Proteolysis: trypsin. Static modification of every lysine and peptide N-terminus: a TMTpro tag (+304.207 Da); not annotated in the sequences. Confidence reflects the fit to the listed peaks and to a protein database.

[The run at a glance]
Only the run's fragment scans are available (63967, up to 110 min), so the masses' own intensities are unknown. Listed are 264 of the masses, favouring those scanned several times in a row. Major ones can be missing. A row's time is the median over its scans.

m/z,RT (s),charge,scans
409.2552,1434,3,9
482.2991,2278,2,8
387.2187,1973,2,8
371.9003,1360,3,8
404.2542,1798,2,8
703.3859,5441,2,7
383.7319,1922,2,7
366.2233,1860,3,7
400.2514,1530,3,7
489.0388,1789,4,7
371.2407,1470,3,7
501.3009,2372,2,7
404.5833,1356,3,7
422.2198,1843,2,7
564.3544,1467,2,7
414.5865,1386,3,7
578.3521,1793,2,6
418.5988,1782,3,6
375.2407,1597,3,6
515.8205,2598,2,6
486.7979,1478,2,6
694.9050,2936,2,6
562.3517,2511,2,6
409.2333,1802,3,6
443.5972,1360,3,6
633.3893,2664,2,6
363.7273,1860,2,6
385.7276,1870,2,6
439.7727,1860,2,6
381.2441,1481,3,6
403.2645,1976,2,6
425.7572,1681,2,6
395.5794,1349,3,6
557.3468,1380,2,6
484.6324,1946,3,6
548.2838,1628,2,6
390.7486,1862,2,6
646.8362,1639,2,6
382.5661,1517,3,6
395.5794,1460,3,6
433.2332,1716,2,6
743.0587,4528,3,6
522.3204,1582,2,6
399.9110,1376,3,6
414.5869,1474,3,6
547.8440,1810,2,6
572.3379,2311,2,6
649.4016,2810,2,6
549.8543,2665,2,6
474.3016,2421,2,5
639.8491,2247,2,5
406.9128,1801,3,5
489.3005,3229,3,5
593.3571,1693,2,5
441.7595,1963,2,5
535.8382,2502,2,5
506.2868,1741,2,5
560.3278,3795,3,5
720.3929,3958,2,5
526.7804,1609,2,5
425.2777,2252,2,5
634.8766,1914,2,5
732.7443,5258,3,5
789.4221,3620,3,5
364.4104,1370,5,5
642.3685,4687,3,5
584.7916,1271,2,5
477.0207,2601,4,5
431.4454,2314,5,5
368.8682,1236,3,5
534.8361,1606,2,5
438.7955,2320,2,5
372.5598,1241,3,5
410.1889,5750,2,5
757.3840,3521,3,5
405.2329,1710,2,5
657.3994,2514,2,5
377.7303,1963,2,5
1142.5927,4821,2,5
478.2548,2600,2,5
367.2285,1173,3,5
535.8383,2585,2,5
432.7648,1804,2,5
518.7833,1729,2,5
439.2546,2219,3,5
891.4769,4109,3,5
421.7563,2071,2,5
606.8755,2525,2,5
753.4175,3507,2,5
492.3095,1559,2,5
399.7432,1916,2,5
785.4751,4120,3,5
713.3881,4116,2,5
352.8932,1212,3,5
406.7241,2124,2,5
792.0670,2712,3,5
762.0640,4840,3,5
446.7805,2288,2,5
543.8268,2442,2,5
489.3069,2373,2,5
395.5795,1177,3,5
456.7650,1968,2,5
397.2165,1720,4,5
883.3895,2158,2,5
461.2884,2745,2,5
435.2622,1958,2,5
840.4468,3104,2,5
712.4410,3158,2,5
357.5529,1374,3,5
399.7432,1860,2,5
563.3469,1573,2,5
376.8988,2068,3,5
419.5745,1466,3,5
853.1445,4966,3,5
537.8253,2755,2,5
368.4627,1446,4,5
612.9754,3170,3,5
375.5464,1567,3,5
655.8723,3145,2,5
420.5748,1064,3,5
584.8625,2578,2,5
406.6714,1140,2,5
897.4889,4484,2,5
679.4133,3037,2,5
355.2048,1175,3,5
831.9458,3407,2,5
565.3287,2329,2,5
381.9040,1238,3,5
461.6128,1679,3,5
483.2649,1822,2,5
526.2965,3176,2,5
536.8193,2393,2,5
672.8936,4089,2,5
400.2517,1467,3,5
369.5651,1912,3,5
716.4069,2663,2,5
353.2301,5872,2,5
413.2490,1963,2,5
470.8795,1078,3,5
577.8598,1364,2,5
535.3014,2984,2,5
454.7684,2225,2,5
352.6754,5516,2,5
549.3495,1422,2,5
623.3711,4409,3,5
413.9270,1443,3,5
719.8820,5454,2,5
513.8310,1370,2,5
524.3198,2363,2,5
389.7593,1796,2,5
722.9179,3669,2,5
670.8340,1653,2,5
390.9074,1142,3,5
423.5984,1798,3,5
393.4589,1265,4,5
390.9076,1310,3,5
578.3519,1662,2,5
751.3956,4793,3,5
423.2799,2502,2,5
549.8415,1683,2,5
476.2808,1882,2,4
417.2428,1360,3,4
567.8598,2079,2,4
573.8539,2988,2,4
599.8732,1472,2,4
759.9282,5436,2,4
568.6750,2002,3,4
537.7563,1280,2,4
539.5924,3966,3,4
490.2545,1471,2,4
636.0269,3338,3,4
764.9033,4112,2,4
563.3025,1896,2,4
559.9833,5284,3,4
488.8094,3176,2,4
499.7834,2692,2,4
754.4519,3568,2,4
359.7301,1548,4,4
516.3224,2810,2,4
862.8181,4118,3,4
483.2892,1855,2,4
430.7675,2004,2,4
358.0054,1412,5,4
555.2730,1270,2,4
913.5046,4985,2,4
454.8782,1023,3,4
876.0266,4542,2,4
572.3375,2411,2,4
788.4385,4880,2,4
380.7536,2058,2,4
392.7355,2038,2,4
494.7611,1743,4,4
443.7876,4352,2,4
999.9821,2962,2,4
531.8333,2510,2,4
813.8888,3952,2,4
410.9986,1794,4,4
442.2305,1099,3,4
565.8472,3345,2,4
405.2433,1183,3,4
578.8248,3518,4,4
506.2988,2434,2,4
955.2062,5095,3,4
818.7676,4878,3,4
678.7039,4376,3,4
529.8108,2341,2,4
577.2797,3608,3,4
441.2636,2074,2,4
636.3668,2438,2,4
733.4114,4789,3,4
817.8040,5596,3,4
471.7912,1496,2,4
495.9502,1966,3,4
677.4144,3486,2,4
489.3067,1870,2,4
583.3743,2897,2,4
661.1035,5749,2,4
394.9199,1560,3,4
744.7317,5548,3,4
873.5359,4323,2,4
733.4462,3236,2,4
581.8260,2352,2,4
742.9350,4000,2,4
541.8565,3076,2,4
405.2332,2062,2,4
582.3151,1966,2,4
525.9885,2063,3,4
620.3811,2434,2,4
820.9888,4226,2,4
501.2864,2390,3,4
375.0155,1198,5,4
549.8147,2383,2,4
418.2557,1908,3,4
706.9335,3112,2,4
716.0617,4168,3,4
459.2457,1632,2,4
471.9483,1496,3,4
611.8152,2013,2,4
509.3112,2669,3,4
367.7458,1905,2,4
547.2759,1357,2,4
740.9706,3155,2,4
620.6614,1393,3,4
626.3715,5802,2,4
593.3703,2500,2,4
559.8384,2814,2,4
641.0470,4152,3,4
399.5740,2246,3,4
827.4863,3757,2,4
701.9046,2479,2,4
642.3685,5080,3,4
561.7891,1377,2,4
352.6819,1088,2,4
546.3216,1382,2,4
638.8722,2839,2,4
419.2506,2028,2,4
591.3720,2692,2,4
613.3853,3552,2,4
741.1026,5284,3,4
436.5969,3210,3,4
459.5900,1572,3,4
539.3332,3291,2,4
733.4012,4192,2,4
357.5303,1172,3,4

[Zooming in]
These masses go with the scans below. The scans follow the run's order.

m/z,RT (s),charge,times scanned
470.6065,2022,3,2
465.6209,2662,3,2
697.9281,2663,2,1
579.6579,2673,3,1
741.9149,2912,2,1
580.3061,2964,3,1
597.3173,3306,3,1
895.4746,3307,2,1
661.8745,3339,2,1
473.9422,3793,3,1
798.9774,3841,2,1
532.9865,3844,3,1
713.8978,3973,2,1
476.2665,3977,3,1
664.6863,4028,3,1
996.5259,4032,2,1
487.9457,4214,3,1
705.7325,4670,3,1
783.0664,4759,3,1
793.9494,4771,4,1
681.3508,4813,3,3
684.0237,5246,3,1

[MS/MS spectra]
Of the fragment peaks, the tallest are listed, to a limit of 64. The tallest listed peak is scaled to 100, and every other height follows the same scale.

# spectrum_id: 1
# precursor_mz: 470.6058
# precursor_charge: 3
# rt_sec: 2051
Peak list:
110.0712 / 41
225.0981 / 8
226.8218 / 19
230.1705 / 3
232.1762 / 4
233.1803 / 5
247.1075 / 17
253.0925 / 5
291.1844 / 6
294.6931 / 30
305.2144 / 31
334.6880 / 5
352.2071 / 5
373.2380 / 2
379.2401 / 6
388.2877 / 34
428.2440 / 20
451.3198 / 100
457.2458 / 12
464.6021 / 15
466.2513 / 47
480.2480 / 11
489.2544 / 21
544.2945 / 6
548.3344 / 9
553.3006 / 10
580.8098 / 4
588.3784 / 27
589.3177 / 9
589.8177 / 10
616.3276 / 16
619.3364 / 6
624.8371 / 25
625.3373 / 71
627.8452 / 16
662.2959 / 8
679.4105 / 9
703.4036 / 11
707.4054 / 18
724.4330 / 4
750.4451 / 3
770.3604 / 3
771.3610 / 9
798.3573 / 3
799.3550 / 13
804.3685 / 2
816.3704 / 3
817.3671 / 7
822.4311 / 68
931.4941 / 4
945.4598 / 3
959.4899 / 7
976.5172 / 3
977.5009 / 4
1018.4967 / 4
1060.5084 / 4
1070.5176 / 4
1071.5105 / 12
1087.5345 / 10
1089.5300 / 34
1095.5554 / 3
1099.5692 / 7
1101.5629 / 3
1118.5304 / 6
Sequences that fit: {"TM[+15.9949]TPAHK": "tentative, 60%"}
Peak labels: H immonium at 110.07, y2++ at 294.69, intact tag at 305.21, y1 at 451.32, precursor-H2O+++ at 464.60, b6++ at 480.25, b2 at 553.30, y2 at 588.38, b5 at 822.43, a6 at 931.49, b6 at 959.49

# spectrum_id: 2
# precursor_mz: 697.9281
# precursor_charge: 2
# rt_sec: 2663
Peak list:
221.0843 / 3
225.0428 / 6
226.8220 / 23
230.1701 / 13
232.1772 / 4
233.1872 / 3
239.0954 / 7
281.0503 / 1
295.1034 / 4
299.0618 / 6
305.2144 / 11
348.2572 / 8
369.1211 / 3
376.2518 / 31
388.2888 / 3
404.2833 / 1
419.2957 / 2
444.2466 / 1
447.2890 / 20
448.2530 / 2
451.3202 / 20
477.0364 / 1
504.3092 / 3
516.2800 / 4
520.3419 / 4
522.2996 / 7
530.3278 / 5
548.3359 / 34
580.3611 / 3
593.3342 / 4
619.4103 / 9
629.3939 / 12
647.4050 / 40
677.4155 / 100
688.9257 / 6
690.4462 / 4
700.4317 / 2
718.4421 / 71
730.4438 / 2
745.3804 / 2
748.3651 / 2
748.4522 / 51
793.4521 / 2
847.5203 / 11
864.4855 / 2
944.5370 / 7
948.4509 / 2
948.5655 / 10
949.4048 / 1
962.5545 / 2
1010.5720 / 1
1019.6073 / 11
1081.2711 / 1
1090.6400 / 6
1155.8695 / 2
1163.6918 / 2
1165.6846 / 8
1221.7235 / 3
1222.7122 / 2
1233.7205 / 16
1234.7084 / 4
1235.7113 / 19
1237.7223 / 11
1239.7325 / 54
Sequences that fit: {"AATVAPEK": "confident, 99%"}
Peak labels: intact tag at 305.21, a1 at 348.26, b1 at 376.25, a2 at 419.30, b2 at 447.29, y1 at 451.32, a3 at 520.34, b3-H2O at 530.33, b3 at 548.34, y2 at 580.36, a4 at 619.41, b4-H2O at 629.39, b4 at 647.41, y3 at 677.42, precursor-H2O++ at 688.93, a5 at 690.45, b5-H2O at 700.43, b5 at 718.44, y4-H2O at 730.44, y4 at 748.45, y5 at 847.52, b7 at 944.54, y6 at 948.57, y7 at 1019.61

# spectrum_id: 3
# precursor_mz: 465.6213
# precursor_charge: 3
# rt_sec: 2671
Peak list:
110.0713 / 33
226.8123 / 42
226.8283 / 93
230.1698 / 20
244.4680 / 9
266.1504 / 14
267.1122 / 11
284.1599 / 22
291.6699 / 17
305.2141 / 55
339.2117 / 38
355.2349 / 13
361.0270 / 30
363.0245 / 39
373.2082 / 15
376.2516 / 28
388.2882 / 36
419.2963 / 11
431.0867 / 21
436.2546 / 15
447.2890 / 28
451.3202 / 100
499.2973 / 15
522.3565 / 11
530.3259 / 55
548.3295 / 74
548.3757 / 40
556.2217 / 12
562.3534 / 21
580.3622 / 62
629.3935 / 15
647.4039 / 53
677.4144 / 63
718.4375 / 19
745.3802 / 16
The same neutral mass as scan 2, at another charge and at about the same time. Shared peaks include that scan's b1, b2, b4, b5, y1, y2 and y3.
Sequences that fit: {"AATVAPEK": "confident, 99%"}
Peak labels: intact tag at 305.21, y3++ at 339.21, b1 at 376.25, a2 at 419.30, b2 at 447.29, y1 at 451.32, b3-H2O at 530.33, y2-H2O at 562.35, y2 at 580.36, b4-H2O at 629.39, b4 at 647.40, y3 at 677.41, b5 at 718.44

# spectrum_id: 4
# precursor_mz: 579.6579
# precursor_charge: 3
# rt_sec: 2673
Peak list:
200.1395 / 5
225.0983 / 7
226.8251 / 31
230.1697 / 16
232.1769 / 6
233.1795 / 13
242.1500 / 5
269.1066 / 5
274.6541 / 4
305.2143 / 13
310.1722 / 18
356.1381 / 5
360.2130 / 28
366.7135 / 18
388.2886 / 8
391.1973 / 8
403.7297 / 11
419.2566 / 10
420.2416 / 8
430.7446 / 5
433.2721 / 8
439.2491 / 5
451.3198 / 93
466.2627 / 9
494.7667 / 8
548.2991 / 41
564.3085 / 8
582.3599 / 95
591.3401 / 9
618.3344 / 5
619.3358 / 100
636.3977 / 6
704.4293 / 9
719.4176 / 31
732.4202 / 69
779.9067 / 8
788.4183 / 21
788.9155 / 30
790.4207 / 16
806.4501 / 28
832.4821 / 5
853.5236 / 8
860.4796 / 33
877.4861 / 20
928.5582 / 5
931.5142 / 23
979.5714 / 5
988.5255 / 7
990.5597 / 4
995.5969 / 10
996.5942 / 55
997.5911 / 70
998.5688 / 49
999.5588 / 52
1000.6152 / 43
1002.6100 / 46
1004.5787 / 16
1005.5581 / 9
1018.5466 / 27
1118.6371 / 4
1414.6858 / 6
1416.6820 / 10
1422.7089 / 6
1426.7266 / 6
Sequences that fit: {"NEALQASHMK": "confident, 99%"}
Peak labels: SH internal at 225.10, LQ internal at 242.15, HM internal at 269.11, intact tag at 305.21, SHM internal at 356.14, y3++ at 360.21, y4++ at 403.73, b1 at 419.26, y5++ at 439.25, y1 at 451.32, y6-NH3++ at 494.77, b2 at 548.30, y2 at 582.36, a3 at 591.34, b3 at 619.34, a4 at 704.43, y3 at 719.42, b4 at 732.42, y4 at 806.45, a5 at 832.48, b5 at 860.48, y5 at 877.49, b6 at 931.51, y6-NH3 at 988.53, b7 at 1018.55, y7 at 1118.64

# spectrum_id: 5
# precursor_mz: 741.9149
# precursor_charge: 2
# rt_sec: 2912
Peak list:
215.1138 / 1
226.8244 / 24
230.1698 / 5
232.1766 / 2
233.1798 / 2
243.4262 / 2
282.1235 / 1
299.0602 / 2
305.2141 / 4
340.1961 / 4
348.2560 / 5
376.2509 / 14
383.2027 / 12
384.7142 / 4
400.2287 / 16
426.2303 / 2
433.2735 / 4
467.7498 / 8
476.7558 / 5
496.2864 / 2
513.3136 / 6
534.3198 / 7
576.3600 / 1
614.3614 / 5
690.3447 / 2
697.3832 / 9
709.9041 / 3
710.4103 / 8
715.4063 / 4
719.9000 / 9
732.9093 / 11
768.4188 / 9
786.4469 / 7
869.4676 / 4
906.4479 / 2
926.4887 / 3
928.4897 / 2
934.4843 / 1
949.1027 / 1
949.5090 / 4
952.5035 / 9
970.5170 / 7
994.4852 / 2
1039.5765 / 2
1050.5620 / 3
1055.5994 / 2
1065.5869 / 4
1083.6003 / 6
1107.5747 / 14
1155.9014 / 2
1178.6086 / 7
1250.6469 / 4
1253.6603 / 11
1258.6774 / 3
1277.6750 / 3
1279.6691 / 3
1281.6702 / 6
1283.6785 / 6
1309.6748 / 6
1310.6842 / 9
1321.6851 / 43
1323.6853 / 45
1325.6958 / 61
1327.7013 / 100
Sequences that fit: {"AGTYATTLPAGR": "confident, 99%"}
Peak labels: y2-NH3 at 215.11, intact tag at 305.21, a1 at 348.26, b1 at 376.25, y4-NH3 at 383.20, y4 at 400.23, b2 at 433.27, y5-NH3 at 496.29, y5 at 513.31, b3 at 534.32, y6 at 614.36, b4 at 697.38, y7 at 715.41, precursor-H2O++ at 732.91, b5 at 768.42, y8 at 786.45, b6 at 869.47, y9 at 949.51, b7-H2O at 952.50, b7 at 970.52, y10 at 1050.56, a8 at 1055.60, b8-H2O at 1065.59, b8 at 1083.60, y11 at 1107.57

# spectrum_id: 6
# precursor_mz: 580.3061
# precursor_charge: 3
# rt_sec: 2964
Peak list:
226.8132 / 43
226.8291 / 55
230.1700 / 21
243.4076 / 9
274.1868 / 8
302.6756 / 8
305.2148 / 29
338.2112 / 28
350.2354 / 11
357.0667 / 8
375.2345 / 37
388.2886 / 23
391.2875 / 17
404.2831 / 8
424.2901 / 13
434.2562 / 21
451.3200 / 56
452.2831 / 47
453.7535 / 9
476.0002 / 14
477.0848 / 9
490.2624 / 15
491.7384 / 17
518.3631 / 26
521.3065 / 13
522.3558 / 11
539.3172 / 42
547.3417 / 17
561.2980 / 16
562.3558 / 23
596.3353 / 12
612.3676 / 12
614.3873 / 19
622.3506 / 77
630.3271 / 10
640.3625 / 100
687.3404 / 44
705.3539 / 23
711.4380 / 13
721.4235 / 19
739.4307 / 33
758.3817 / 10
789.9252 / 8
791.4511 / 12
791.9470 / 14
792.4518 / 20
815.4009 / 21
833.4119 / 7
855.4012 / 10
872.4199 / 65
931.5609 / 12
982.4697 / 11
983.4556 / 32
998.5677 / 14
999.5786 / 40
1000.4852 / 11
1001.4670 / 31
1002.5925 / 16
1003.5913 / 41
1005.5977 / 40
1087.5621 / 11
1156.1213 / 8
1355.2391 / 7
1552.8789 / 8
Sequences that fit: unassigned

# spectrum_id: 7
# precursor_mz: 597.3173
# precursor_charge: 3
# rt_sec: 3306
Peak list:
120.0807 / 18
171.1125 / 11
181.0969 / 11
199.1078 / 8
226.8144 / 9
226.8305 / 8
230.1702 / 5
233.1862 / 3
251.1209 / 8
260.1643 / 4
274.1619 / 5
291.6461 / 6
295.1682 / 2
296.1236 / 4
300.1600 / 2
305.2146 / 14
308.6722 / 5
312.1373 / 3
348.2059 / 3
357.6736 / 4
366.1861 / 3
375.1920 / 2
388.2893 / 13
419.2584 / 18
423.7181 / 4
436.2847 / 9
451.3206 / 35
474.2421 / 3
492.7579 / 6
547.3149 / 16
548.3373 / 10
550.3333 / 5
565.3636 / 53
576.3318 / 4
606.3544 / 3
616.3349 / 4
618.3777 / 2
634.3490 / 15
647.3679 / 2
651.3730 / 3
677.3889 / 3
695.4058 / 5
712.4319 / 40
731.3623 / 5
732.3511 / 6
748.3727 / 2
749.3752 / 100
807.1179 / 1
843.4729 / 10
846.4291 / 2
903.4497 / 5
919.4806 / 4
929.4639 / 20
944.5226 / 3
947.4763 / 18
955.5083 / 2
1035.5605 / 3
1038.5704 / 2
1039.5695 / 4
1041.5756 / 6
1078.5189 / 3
Sequences that fit: {"NQSDPTMFNK": "confident, 99%"}
Peak labels: F immonium at 120.08, PT-CO internal at 171.11, PT-H2O internal at 181.10, PT internal at 199.11, intact tag at 305.21, y3-NH3++ at 348.21, b1 at 419.26, y1 at 451.32, b2 at 547.31, y2-NH3 at 548.34, y2 at 565.36, a3 at 606.35, b3-H2O at 616.33, b3 at 634.35, y3-NH3 at 695.41, y3 at 712.43, b4-H2O at 731.36, b4-NH3 at 732.35, b4 at 749.38, y4 at 843.47, b5 at 846.43, a6 at 919.48, b6-H2O at 929.46, y5 at 944.52, b6 at 947.48, y6 at 1041.58, b7 at 1078.52

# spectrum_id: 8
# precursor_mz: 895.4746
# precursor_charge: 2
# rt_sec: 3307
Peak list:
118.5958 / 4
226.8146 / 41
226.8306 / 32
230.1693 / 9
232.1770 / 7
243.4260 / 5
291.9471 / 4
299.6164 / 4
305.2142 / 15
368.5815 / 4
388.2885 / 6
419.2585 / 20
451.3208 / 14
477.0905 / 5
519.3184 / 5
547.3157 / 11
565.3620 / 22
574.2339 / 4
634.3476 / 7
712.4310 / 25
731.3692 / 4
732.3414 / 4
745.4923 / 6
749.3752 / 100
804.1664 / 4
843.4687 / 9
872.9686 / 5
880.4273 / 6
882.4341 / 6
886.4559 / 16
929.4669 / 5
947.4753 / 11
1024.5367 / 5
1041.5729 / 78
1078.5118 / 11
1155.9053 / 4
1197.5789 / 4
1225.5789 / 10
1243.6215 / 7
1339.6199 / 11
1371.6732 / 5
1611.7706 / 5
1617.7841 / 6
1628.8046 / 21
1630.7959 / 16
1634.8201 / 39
Same neutral mass as scan 7, at another charge and at about the same time. Recurring here: that scan's b4, b6, b7, y1, y2, y3, y4 and y6.
Sequences that fit: {"NQSDPTMFNK": "confident, 99%"}
Peak labels: intact tag at 305.21, b1 at 419.26, y1 at 451.32, a2 at 519.32, b2 at 547.32, y2 at 565.36, b3 at 634.35, y3 at 712.43, b4-H2O at 731.37, b4-NH3 at 732.34, b4 at 749.38, y4 at 843.47, precursor-H2O++ at 886.46, b6-H2O at 929.47, b6 at 947.48, y6-NH3 at 1024.54, y6 at 1041.57, b7 at 1078.51, b8 at 1225.58, y8 at 1243.62, b9 at 1339.62, y9 at 1371.67

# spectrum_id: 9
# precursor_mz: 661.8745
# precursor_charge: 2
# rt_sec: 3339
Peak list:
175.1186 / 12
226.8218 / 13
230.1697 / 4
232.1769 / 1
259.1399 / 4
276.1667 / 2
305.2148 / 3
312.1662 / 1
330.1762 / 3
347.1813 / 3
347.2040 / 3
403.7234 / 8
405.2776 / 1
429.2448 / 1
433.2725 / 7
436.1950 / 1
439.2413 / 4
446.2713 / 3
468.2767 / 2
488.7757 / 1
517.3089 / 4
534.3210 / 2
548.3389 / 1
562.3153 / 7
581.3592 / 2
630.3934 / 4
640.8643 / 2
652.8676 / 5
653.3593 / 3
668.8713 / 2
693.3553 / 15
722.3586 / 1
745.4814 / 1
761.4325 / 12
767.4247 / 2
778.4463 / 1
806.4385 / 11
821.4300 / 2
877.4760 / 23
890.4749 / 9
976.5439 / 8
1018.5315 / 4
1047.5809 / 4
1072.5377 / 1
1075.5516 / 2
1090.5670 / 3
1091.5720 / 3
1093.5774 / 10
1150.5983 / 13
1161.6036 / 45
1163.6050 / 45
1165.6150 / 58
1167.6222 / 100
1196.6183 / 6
Sequences that fit: {"QEMLAVATR": "confident, 99%"}
Peak labels: y1 at 175.12, y2-NH3 at 259.14, y2 at 276.17, intact tag at 305.21, y3-NH3 at 330.18, y3 at 347.20, a1 at 405.28, y4-NH3 at 429.24, b1 at 433.27, y4 at 446.27, y5 at 517.31, a2 at 534.32, b2 at 562.32, y6 at 630.39, precursor-H2O++ at 652.87, precursor-NH3++ at 653.36, b3 at 693.36, y7 at 761.43, a4 at 778.45, b4 at 806.44, b5 at 877.48, y8 at 890.47, b6 at 976.54, b7 at 1047.58

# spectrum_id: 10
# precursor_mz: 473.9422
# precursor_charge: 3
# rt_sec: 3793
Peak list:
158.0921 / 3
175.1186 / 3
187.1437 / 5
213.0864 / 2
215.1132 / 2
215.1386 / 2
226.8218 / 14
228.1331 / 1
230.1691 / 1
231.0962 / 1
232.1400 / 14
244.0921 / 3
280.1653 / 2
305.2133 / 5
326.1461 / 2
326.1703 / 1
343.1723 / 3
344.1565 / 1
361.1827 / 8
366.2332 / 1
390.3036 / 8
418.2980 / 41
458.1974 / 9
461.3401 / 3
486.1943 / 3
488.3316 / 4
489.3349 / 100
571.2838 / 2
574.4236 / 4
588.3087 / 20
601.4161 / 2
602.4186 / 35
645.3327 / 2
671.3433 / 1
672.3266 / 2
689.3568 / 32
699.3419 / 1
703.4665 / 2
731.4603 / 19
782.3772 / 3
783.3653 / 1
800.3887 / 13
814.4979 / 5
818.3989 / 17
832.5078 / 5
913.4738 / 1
Sequences that fit: {"IAIETLNEGR": "confident, 99%"}
Peak labels: y1-NH3 at 158.09, y1 at 175.12, TL-CO internal at 187.14, ET-H2O internal at 213.09, y2-NH3 at 215.11, TL internal at 215.14, LN internal at 228.13, ET internal at 231.10, y2 at 232.14, NE internal at 244.09, intact tag at 305.21, y3-H2O at 343.17, y3-NH3 at 344.16, y3 at 361.18, a1 at 390.30, b1 at 418.30, y4-NH3 at 458.20, a2 at 461.34, b2 at 489.33, y5-NH3 at 571.28, a3 at 574.42, y5 at 588.31, b3 at 602.42, y6-H2O at 671.34, y6-NH3 at 672.33, y6 at 689.36, a4 at 703.47, b4 at 731.46, y7-H2O at 800.39, b5-H2O at 814.50, y7 at 818.40, b5 at 832.51, y8-H2O at 913.47

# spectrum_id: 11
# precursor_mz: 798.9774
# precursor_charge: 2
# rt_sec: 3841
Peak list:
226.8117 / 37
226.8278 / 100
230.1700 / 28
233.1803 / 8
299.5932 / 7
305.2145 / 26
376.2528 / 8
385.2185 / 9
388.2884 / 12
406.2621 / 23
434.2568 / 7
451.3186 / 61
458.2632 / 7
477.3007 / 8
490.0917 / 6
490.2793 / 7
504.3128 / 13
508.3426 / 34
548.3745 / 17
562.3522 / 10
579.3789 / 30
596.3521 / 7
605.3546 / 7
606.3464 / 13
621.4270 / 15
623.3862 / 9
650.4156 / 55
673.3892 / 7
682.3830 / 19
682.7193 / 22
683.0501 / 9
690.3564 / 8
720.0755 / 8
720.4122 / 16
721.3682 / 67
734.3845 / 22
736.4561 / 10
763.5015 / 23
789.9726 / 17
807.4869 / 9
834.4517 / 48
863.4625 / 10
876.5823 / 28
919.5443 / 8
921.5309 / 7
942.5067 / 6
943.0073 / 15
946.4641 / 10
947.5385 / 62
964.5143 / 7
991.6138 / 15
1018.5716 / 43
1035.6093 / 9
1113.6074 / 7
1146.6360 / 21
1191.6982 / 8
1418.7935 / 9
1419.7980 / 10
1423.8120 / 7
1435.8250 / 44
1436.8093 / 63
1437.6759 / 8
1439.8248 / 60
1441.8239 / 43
Sequences that fit: {"TAEDLLAQK": "confident, 99%"}
Peak labels: intact tag at 305.21, b1 at 406.26, y1 at 451.32, b2 at 477.30, y2-NH3 at 562.35, y2 at 579.38, y8++ at 596.35, b3 at 606.35, y3 at 650.42, b4 at 721.37, y4 at 763.50, precursor-H2O++ at 789.97, b5 at 834.45, y5 at 876.58, a6 at 919.54, b6 at 947.54, y6 at 991.61, b7 at 1018.57, b8 at 1146.64, y8 at 1191.70

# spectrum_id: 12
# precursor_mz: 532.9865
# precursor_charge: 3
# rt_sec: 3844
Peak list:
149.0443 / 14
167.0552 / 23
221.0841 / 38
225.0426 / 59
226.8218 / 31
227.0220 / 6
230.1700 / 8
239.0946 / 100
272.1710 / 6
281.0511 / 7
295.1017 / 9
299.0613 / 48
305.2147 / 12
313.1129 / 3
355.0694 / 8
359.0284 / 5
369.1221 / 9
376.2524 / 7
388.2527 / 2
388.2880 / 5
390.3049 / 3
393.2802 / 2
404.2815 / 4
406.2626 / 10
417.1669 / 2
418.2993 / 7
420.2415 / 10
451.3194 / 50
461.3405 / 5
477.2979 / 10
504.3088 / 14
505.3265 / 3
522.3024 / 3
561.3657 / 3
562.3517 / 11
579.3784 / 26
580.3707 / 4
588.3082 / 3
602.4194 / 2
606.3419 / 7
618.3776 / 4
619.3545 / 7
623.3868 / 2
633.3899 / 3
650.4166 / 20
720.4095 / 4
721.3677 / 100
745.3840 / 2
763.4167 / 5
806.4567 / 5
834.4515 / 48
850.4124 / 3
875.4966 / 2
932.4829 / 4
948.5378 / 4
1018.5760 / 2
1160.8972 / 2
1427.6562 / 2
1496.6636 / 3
Same neutral mass as scan 11, in a different charge state and at about the same time. Recurring here: scan 11's b2, b3, b4, b5, b7, y1, y2 and y3.
Sequences that fit: {"TAEDLLAQK": "confident, 99%"}
Peak labels: intact tag at 305.21, b1 at 406.26, y1 at 451.32, b2 at 477.30, y2-H2O at 561.37, y2-NH3 at 562.35, y2 at 579.38, b3 at 606.34, y3-NH3 at 633.39, y3 at 650.42, b4 at 721.37, a5 at 806.46, b5 at 834.45, b7 at 1018.58

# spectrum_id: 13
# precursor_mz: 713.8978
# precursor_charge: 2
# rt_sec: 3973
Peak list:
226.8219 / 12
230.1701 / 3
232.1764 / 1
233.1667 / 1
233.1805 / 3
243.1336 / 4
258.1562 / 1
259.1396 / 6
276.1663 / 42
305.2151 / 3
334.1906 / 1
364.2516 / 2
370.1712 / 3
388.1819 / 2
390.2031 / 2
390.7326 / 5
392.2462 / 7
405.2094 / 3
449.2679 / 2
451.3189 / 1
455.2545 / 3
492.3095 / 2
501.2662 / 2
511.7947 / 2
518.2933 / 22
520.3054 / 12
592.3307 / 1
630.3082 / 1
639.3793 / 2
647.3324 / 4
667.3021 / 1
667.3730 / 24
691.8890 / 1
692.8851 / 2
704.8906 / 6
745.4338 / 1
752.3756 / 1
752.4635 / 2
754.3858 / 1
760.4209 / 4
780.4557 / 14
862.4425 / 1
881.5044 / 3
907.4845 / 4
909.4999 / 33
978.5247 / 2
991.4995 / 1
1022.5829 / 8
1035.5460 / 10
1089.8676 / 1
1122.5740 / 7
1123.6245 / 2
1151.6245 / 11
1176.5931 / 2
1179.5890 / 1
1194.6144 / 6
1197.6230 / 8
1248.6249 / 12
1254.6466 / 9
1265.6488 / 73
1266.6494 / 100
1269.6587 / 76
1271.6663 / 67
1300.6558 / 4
Sequences that fit: {"SGAFLEIETR": "confident, 99%"}
Peak labels: y2-H2O at 258.16, y2-NH3 at 259.14, y2 at 276.17, intact tag at 305.22, a1 at 364.25, y3-NH3 at 388.18, FLE internal at 390.20, b1 at 392.25, y3 at 405.21, b2 at 449.27, a3 at 492.31, y4-NH3 at 501.27, y4 at 518.29, b3 at 520.31, y5-NH3 at 630.31, a4 at 639.38, y5 at 647.33, b4 at 667.37, precursor-H2O++ at 704.89, a5 at 752.46, y6 at 760.42, b5 at 780.46, a6 at 881.50, y7 at 907.48, b6 at 909.50, y8 at 978.52, b7 at 1022.58, y9 at 1035.55, a8 at 1123.62, b8 at 1151.62

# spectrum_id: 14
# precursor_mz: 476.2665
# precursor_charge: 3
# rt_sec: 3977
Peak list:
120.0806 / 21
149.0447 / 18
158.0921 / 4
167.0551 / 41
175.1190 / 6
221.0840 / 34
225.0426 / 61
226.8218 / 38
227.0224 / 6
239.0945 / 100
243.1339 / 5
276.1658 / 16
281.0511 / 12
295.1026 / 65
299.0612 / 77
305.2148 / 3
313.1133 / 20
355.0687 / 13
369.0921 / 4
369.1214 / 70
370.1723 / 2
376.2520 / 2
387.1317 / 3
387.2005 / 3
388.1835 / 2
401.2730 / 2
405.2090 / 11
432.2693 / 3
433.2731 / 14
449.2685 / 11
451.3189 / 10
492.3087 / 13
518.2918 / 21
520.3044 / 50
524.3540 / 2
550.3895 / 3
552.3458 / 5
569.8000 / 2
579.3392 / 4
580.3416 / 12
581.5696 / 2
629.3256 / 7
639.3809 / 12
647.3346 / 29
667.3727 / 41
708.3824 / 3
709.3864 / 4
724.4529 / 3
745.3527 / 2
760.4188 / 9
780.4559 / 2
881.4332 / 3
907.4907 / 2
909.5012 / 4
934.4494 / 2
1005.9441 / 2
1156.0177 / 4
The same neutral mass as scan 13, at another charge and at about the same time. Shared peaks include scan 13's b5, b6, y2, y3, y4, y5, y6 and y7.
Sequences that fit: {"SGAFLEIETR": "confident, 99%"}
Peak labels: F immonium at 120.08, y1-NH3 at 158.09, y1 at 175.12, y2 at 276.17, intact tag at 305.21, y3-H2O at 387.20, y3-NH3 at 388.18, y3 at 405.21, b2 at 449.27, a3 at 492.31, y4 at 518.29, b3 at 520.30, y5-H2O at 629.33, a4 at 639.38, y5 at 647.33, b4 at 667.37, y6 at 760.42, b5 at 780.46, y7 at 907.49, b6 at 909.50

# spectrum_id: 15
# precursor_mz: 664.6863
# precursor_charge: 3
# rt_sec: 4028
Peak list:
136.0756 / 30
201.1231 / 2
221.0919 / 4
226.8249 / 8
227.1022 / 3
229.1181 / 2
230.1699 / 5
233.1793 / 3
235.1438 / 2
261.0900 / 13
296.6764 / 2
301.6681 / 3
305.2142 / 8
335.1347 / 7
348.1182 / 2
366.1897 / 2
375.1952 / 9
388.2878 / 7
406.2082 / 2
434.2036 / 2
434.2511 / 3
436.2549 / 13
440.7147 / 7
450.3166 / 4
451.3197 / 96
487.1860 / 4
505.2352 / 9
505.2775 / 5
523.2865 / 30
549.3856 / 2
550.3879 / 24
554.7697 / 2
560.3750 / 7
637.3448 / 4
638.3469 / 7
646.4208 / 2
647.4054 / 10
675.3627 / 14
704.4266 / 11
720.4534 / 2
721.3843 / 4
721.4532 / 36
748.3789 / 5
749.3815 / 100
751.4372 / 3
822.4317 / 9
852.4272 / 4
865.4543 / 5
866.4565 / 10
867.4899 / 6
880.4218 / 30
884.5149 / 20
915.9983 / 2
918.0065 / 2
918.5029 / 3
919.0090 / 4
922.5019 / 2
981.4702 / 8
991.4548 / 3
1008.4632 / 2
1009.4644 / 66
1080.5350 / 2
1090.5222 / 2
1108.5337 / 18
Sequences that fit: {"MSPEMEVYGNVK": "confident, 99%"}
Peak labels: Y immonium at 136.08, EV-CO internal at 201.12, YG internal at 221.09, PE internal at 227.10, EV internal at 229.12, EM internal at 261.09, intact tag at 305.21, YGN internal at 335.13, VYGN internal at 434.20, y5-NH3++ at 434.25, b1 at 436.25, y1 at 451.32, PEME internal at 487.19, b2-H2O at 505.28, b2 at 523.29, y2 at 550.39, y3-H2O at 646.42, y3-NH3 at 647.41, y4-NH3 at 704.43, a4 at 721.38, y4 at 721.45, b4 at 749.38, a5 at 852.43, y5-NH3 at 867.49, b5 at 880.42, y5 at 884.51, a6 at 981.47, b6-H2O at 991.45, b6 at 1009.46, a7 at 1080.54, b7-H2O at 1090.52, b7 at 1108.53

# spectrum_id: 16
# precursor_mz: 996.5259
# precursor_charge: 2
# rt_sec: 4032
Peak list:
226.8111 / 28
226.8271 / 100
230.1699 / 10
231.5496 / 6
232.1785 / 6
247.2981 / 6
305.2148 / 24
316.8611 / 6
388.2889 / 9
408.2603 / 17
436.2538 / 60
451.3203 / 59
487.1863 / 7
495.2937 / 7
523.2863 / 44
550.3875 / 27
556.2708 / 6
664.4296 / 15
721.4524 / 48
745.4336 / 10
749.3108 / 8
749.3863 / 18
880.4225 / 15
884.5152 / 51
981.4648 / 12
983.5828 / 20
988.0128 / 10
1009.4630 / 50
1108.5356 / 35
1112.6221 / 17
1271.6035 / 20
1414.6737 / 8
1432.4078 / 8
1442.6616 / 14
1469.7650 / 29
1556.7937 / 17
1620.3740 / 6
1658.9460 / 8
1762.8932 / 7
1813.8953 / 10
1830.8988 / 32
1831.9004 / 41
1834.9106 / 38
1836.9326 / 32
Same neutral mass as scan 15, in a different charge state and at about the same time. Shared peaks include that scan's b4, b5, b6, b7, y1, y2, y4 and y5.
Sequences that fit: {"MSPEMEVYGNVK": "confident, 99%"}
Peak labels: intact tag at 305.21, a1 at 408.26, b1 at 436.25, y1 at 451.32, PEME internal at 487.19, a2 at 495.29, b2 at 523.29, y2 at 550.39, y3 at 664.43, y4 at 721.45, b4 at 749.39, b5 at 880.42, y5 at 884.52, a6 at 981.46, y6 at 983.58, precursor-NH3++ at 988.01, b6 at 1009.46, b7 at 1108.54, y7 at 1112.62, b8 at 1271.60, a10 at 1414.67, b10 at 1442.66, y10 at 1469.77, y11 at 1556.79

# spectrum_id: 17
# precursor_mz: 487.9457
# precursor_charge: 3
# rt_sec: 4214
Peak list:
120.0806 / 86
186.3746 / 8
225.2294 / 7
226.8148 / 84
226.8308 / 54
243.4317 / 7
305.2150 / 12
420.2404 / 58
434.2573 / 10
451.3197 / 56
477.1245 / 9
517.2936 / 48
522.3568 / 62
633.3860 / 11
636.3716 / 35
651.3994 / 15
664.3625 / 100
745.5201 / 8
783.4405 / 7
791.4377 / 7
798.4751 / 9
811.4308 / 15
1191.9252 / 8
Sequences that fit: {"DPFFEAK": "confident, 99%"}
Peak labels: F immonium at 120.08, intact tag at 305.22, b1 at 420.24, y1 at 451.32, b2 at 517.29, y2 at 522.36, y3-H2O at 633.39, a3 at 636.37, y3 at 651.40, b3 at 664.36, a4 at 783.44, y4 at 798.48, b4 at 811.43

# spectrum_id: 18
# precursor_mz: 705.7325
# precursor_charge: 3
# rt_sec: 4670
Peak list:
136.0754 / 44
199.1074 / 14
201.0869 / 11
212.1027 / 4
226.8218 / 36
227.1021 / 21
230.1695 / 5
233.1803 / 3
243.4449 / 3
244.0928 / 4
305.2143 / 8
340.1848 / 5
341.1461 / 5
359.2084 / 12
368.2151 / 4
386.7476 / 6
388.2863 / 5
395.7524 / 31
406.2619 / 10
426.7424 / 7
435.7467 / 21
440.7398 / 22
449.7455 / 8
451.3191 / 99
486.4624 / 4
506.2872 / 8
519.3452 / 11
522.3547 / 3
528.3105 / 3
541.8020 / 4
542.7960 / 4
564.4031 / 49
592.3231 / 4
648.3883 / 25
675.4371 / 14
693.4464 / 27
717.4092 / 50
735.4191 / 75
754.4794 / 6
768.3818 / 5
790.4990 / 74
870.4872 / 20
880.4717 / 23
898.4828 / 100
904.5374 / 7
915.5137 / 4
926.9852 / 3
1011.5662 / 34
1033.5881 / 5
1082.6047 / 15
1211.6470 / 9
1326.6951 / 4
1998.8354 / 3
Sequences that fit: {"TLESYLAENPEIK": "confident, 99%"}
Peak labels: Y immonium at 136.08, PE-CO internal at 199.11, AE internal at 201.09, NP internal at 212.10, PE internal at 227.10, EN internal at 244.09, intact tag at 305.21, PEI internal at 340.18, ENP internal at 341.15, y4-H2O++ at 386.75, y4++ at 395.75, b1 at 406.26, y1 at 451.32, b2 at 519.35, y2 at 564.40, b3 at 648.39, y3-H2O at 675.44, y3 at 693.45, b4-H2O at 717.41, b4 at 735.42, y4 at 790.50, a5 at 870.49, b5-H2O at 880.47, b5 at 898.48, y5 at 904.54, b6 at 1011.57, y6 at 1033.59, b7 at 1082.60, b8 at 1211.65

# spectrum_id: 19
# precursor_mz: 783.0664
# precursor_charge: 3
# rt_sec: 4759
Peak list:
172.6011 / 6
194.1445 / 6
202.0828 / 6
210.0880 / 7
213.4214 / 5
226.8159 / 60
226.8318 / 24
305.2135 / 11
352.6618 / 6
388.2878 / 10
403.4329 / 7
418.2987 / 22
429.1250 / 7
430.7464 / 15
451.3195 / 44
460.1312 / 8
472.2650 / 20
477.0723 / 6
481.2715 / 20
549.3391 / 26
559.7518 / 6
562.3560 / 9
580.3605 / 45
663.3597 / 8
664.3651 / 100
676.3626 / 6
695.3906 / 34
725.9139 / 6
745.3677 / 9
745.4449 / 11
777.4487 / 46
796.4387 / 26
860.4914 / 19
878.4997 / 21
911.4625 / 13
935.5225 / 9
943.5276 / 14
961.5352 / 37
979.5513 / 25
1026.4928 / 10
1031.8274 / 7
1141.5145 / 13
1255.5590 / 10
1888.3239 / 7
Sequences that fit: {"LMDLTTLNDDDTDEK": "confident, 99%"}
Peak labels: intact tag at 305.21, b1 at 418.30, y1 at 451.32, NDDD internal at 460.13, b2 at 549.34, y2-H2O at 562.36, y2 at 580.36, b3 at 664.37, y3 at 695.39, b4 at 777.45, y4 at 796.44, b5-H2O at 860.49, b5 at 878.50, y5 at 911.46, b6-H2O at 961.54, b6 at 979.55, y6 at 1026.49, y7 at 1141.51, y8 at 1255.56

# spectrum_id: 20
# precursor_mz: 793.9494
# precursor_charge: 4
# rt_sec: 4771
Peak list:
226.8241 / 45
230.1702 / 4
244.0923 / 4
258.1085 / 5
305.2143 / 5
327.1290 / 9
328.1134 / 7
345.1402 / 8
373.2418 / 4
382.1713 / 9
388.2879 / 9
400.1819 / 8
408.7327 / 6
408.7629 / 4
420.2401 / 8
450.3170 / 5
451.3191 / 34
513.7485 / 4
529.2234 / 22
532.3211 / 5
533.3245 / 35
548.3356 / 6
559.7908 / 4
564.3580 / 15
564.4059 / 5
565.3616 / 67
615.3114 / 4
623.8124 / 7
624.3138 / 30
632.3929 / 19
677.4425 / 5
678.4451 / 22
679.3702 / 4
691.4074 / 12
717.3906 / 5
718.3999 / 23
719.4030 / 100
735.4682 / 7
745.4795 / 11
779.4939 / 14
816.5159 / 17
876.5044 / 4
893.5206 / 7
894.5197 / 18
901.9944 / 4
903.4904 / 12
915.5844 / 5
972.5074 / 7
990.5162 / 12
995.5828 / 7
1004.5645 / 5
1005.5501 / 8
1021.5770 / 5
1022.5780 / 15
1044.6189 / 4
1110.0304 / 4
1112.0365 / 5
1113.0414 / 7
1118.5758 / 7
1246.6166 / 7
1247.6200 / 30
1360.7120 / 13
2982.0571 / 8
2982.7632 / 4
Sequences that fit: {"EVVLAVEGPTAEMKDPYGNIK": "confident, 99%"}
Peak labels: intact tag at 305.21, y1 at 451.32, b2 at 533.32, y2 at 564.41, b3 at 632.39, y3 at 678.45, y4 at 735.47, b4 at 745.48, b5 at 816.52, y10++ at 901.99, b6 at 915.58, y6 at 995.58, b7 at 1044.62
Apparently also in the isolation window: DIWPSSQEIQDTINK (3+, m/z 794.76): y2 at 565.36, b3 at 719.40, y4 at 779.49, y5 at 894.52, b5 at 903.49, b6 at 990.52, y6 at 1022.58, b7 at 1118.58, b8 at 1247.62, b9 at 1360.71

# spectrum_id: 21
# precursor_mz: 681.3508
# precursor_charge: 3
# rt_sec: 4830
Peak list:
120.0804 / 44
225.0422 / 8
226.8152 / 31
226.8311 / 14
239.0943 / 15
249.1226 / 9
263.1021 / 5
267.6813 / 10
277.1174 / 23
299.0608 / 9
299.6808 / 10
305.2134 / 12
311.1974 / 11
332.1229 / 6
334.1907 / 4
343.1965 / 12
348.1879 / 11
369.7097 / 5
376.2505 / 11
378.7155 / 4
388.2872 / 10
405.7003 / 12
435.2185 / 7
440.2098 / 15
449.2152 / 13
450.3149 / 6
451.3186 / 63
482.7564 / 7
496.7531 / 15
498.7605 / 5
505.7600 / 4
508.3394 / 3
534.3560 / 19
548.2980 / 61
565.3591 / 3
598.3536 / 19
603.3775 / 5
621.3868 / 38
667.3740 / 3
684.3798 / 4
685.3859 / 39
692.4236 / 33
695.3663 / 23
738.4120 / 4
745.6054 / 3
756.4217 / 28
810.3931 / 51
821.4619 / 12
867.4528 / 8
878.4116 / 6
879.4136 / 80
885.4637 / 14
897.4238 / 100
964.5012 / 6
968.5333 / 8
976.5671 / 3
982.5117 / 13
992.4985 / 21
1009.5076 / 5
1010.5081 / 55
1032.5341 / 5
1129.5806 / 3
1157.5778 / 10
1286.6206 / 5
Sequences that fit: {"AGDFDSLFEASM[+15.9949]K": "confident, 99%"}
Peak labels: F immonium at 120.08, FE-CO internal at 249.12, DF internal at 263.10, y2-CH4SO++ at 267.68, FE internal at 277.12, y2++ at 299.68, intact tag at 305.21, y3-CH4SO++ at 311.20, y3-H2O++ at 334.19, y3++ at 343.20, SLF internal at 348.19, y4-H2O++ at 369.71, b1 at 376.25, y4++ at 378.72, y1 at 451.32, y2-CH4SO at 534.36, b3 at 548.30, y2 at 598.35, y3-CH4SO at 621.39, y3-H2O at 667.37, y3 at 685.39, y4-CH4SO at 692.42, b4 at 695.37, y4-H2O at 738.41, y4 at 756.42, b5 at 810.39, y5-CH4SO at 821.46, y5-H2O at 867.45, b6-H2O at 879.41, y5 at 885.46, b6 at 897.42, y6-CH4SO at 968.53, a7 at 982.51, b7-H2O at 992.50, b7 at 1010.51, y6 at 1032.53, a8 at 1129.58, b8 at 1157.58, b9 at 1286.62

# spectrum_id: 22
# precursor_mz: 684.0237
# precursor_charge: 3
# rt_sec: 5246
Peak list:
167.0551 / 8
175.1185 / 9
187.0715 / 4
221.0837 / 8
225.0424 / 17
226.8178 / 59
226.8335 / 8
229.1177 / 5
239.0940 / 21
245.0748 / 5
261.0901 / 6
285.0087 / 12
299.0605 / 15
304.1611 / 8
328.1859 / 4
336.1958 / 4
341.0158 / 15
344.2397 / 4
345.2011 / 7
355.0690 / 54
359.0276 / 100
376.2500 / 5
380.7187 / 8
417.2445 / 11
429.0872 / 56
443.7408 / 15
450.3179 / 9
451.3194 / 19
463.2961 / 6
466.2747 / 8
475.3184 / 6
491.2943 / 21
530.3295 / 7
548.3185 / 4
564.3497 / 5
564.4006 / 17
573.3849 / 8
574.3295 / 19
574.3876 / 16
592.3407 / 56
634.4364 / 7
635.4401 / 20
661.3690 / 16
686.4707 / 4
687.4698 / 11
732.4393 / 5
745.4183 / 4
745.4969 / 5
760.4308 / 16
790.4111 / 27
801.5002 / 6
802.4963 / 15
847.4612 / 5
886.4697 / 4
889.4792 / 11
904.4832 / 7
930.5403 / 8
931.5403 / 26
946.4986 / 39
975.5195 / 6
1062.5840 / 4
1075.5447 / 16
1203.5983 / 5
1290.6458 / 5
Sequences that fit: {"WTPASGAEGVEMLLER": "confident, 99%"}
Peak labels: y1 at 175.12, y2 at 304.16, y3 at 417.24, a1 at 463.30, b1 at 491.29, y4 at 530.33, a2 at 564.35, b2-H2O at 574.33, b2 at 592.34, y5 at 661.37, a4 at 732.44, b4 at 760.43, y6 at 790.41, b5 at 847.46, b6-H2O at 886.47, y7 at 889.48, b6 at 904.48, y8 at 946.50, b7 at 975.52, y9 at 1075.54, y11 at 1203.60

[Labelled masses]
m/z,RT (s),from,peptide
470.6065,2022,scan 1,TM[+15.9949]TPAHK (uncertain)
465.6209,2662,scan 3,AATVAPEK
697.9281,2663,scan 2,AATVAPEK
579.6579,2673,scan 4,NEALQASHMK
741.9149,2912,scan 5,AGTYATTLPAGR
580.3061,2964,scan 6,not assigned
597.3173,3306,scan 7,NQSDPTMFNK
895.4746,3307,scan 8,NQSDPTMFNK
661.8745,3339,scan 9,QEMLAVATR
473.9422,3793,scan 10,IAIETLNEGR
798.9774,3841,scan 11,TAEDLLAQK
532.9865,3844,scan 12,TAEDLLAQK
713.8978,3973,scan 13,SGAFLEIETR
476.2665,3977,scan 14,SGAFLEIETR
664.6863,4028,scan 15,MSPEMEVYGNVK
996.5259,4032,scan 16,MSPEMEVYGNVK
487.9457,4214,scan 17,DPFFEAK
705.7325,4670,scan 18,TLESYLAENPEIK
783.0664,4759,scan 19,LMDLTTLNDDDTDEK
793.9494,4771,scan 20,EVVLAVEGPTAEMKDPYGNIK
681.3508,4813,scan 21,AGDFDSLFEASM[+15.9949]K
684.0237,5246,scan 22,WTPASGAEGVEMLLER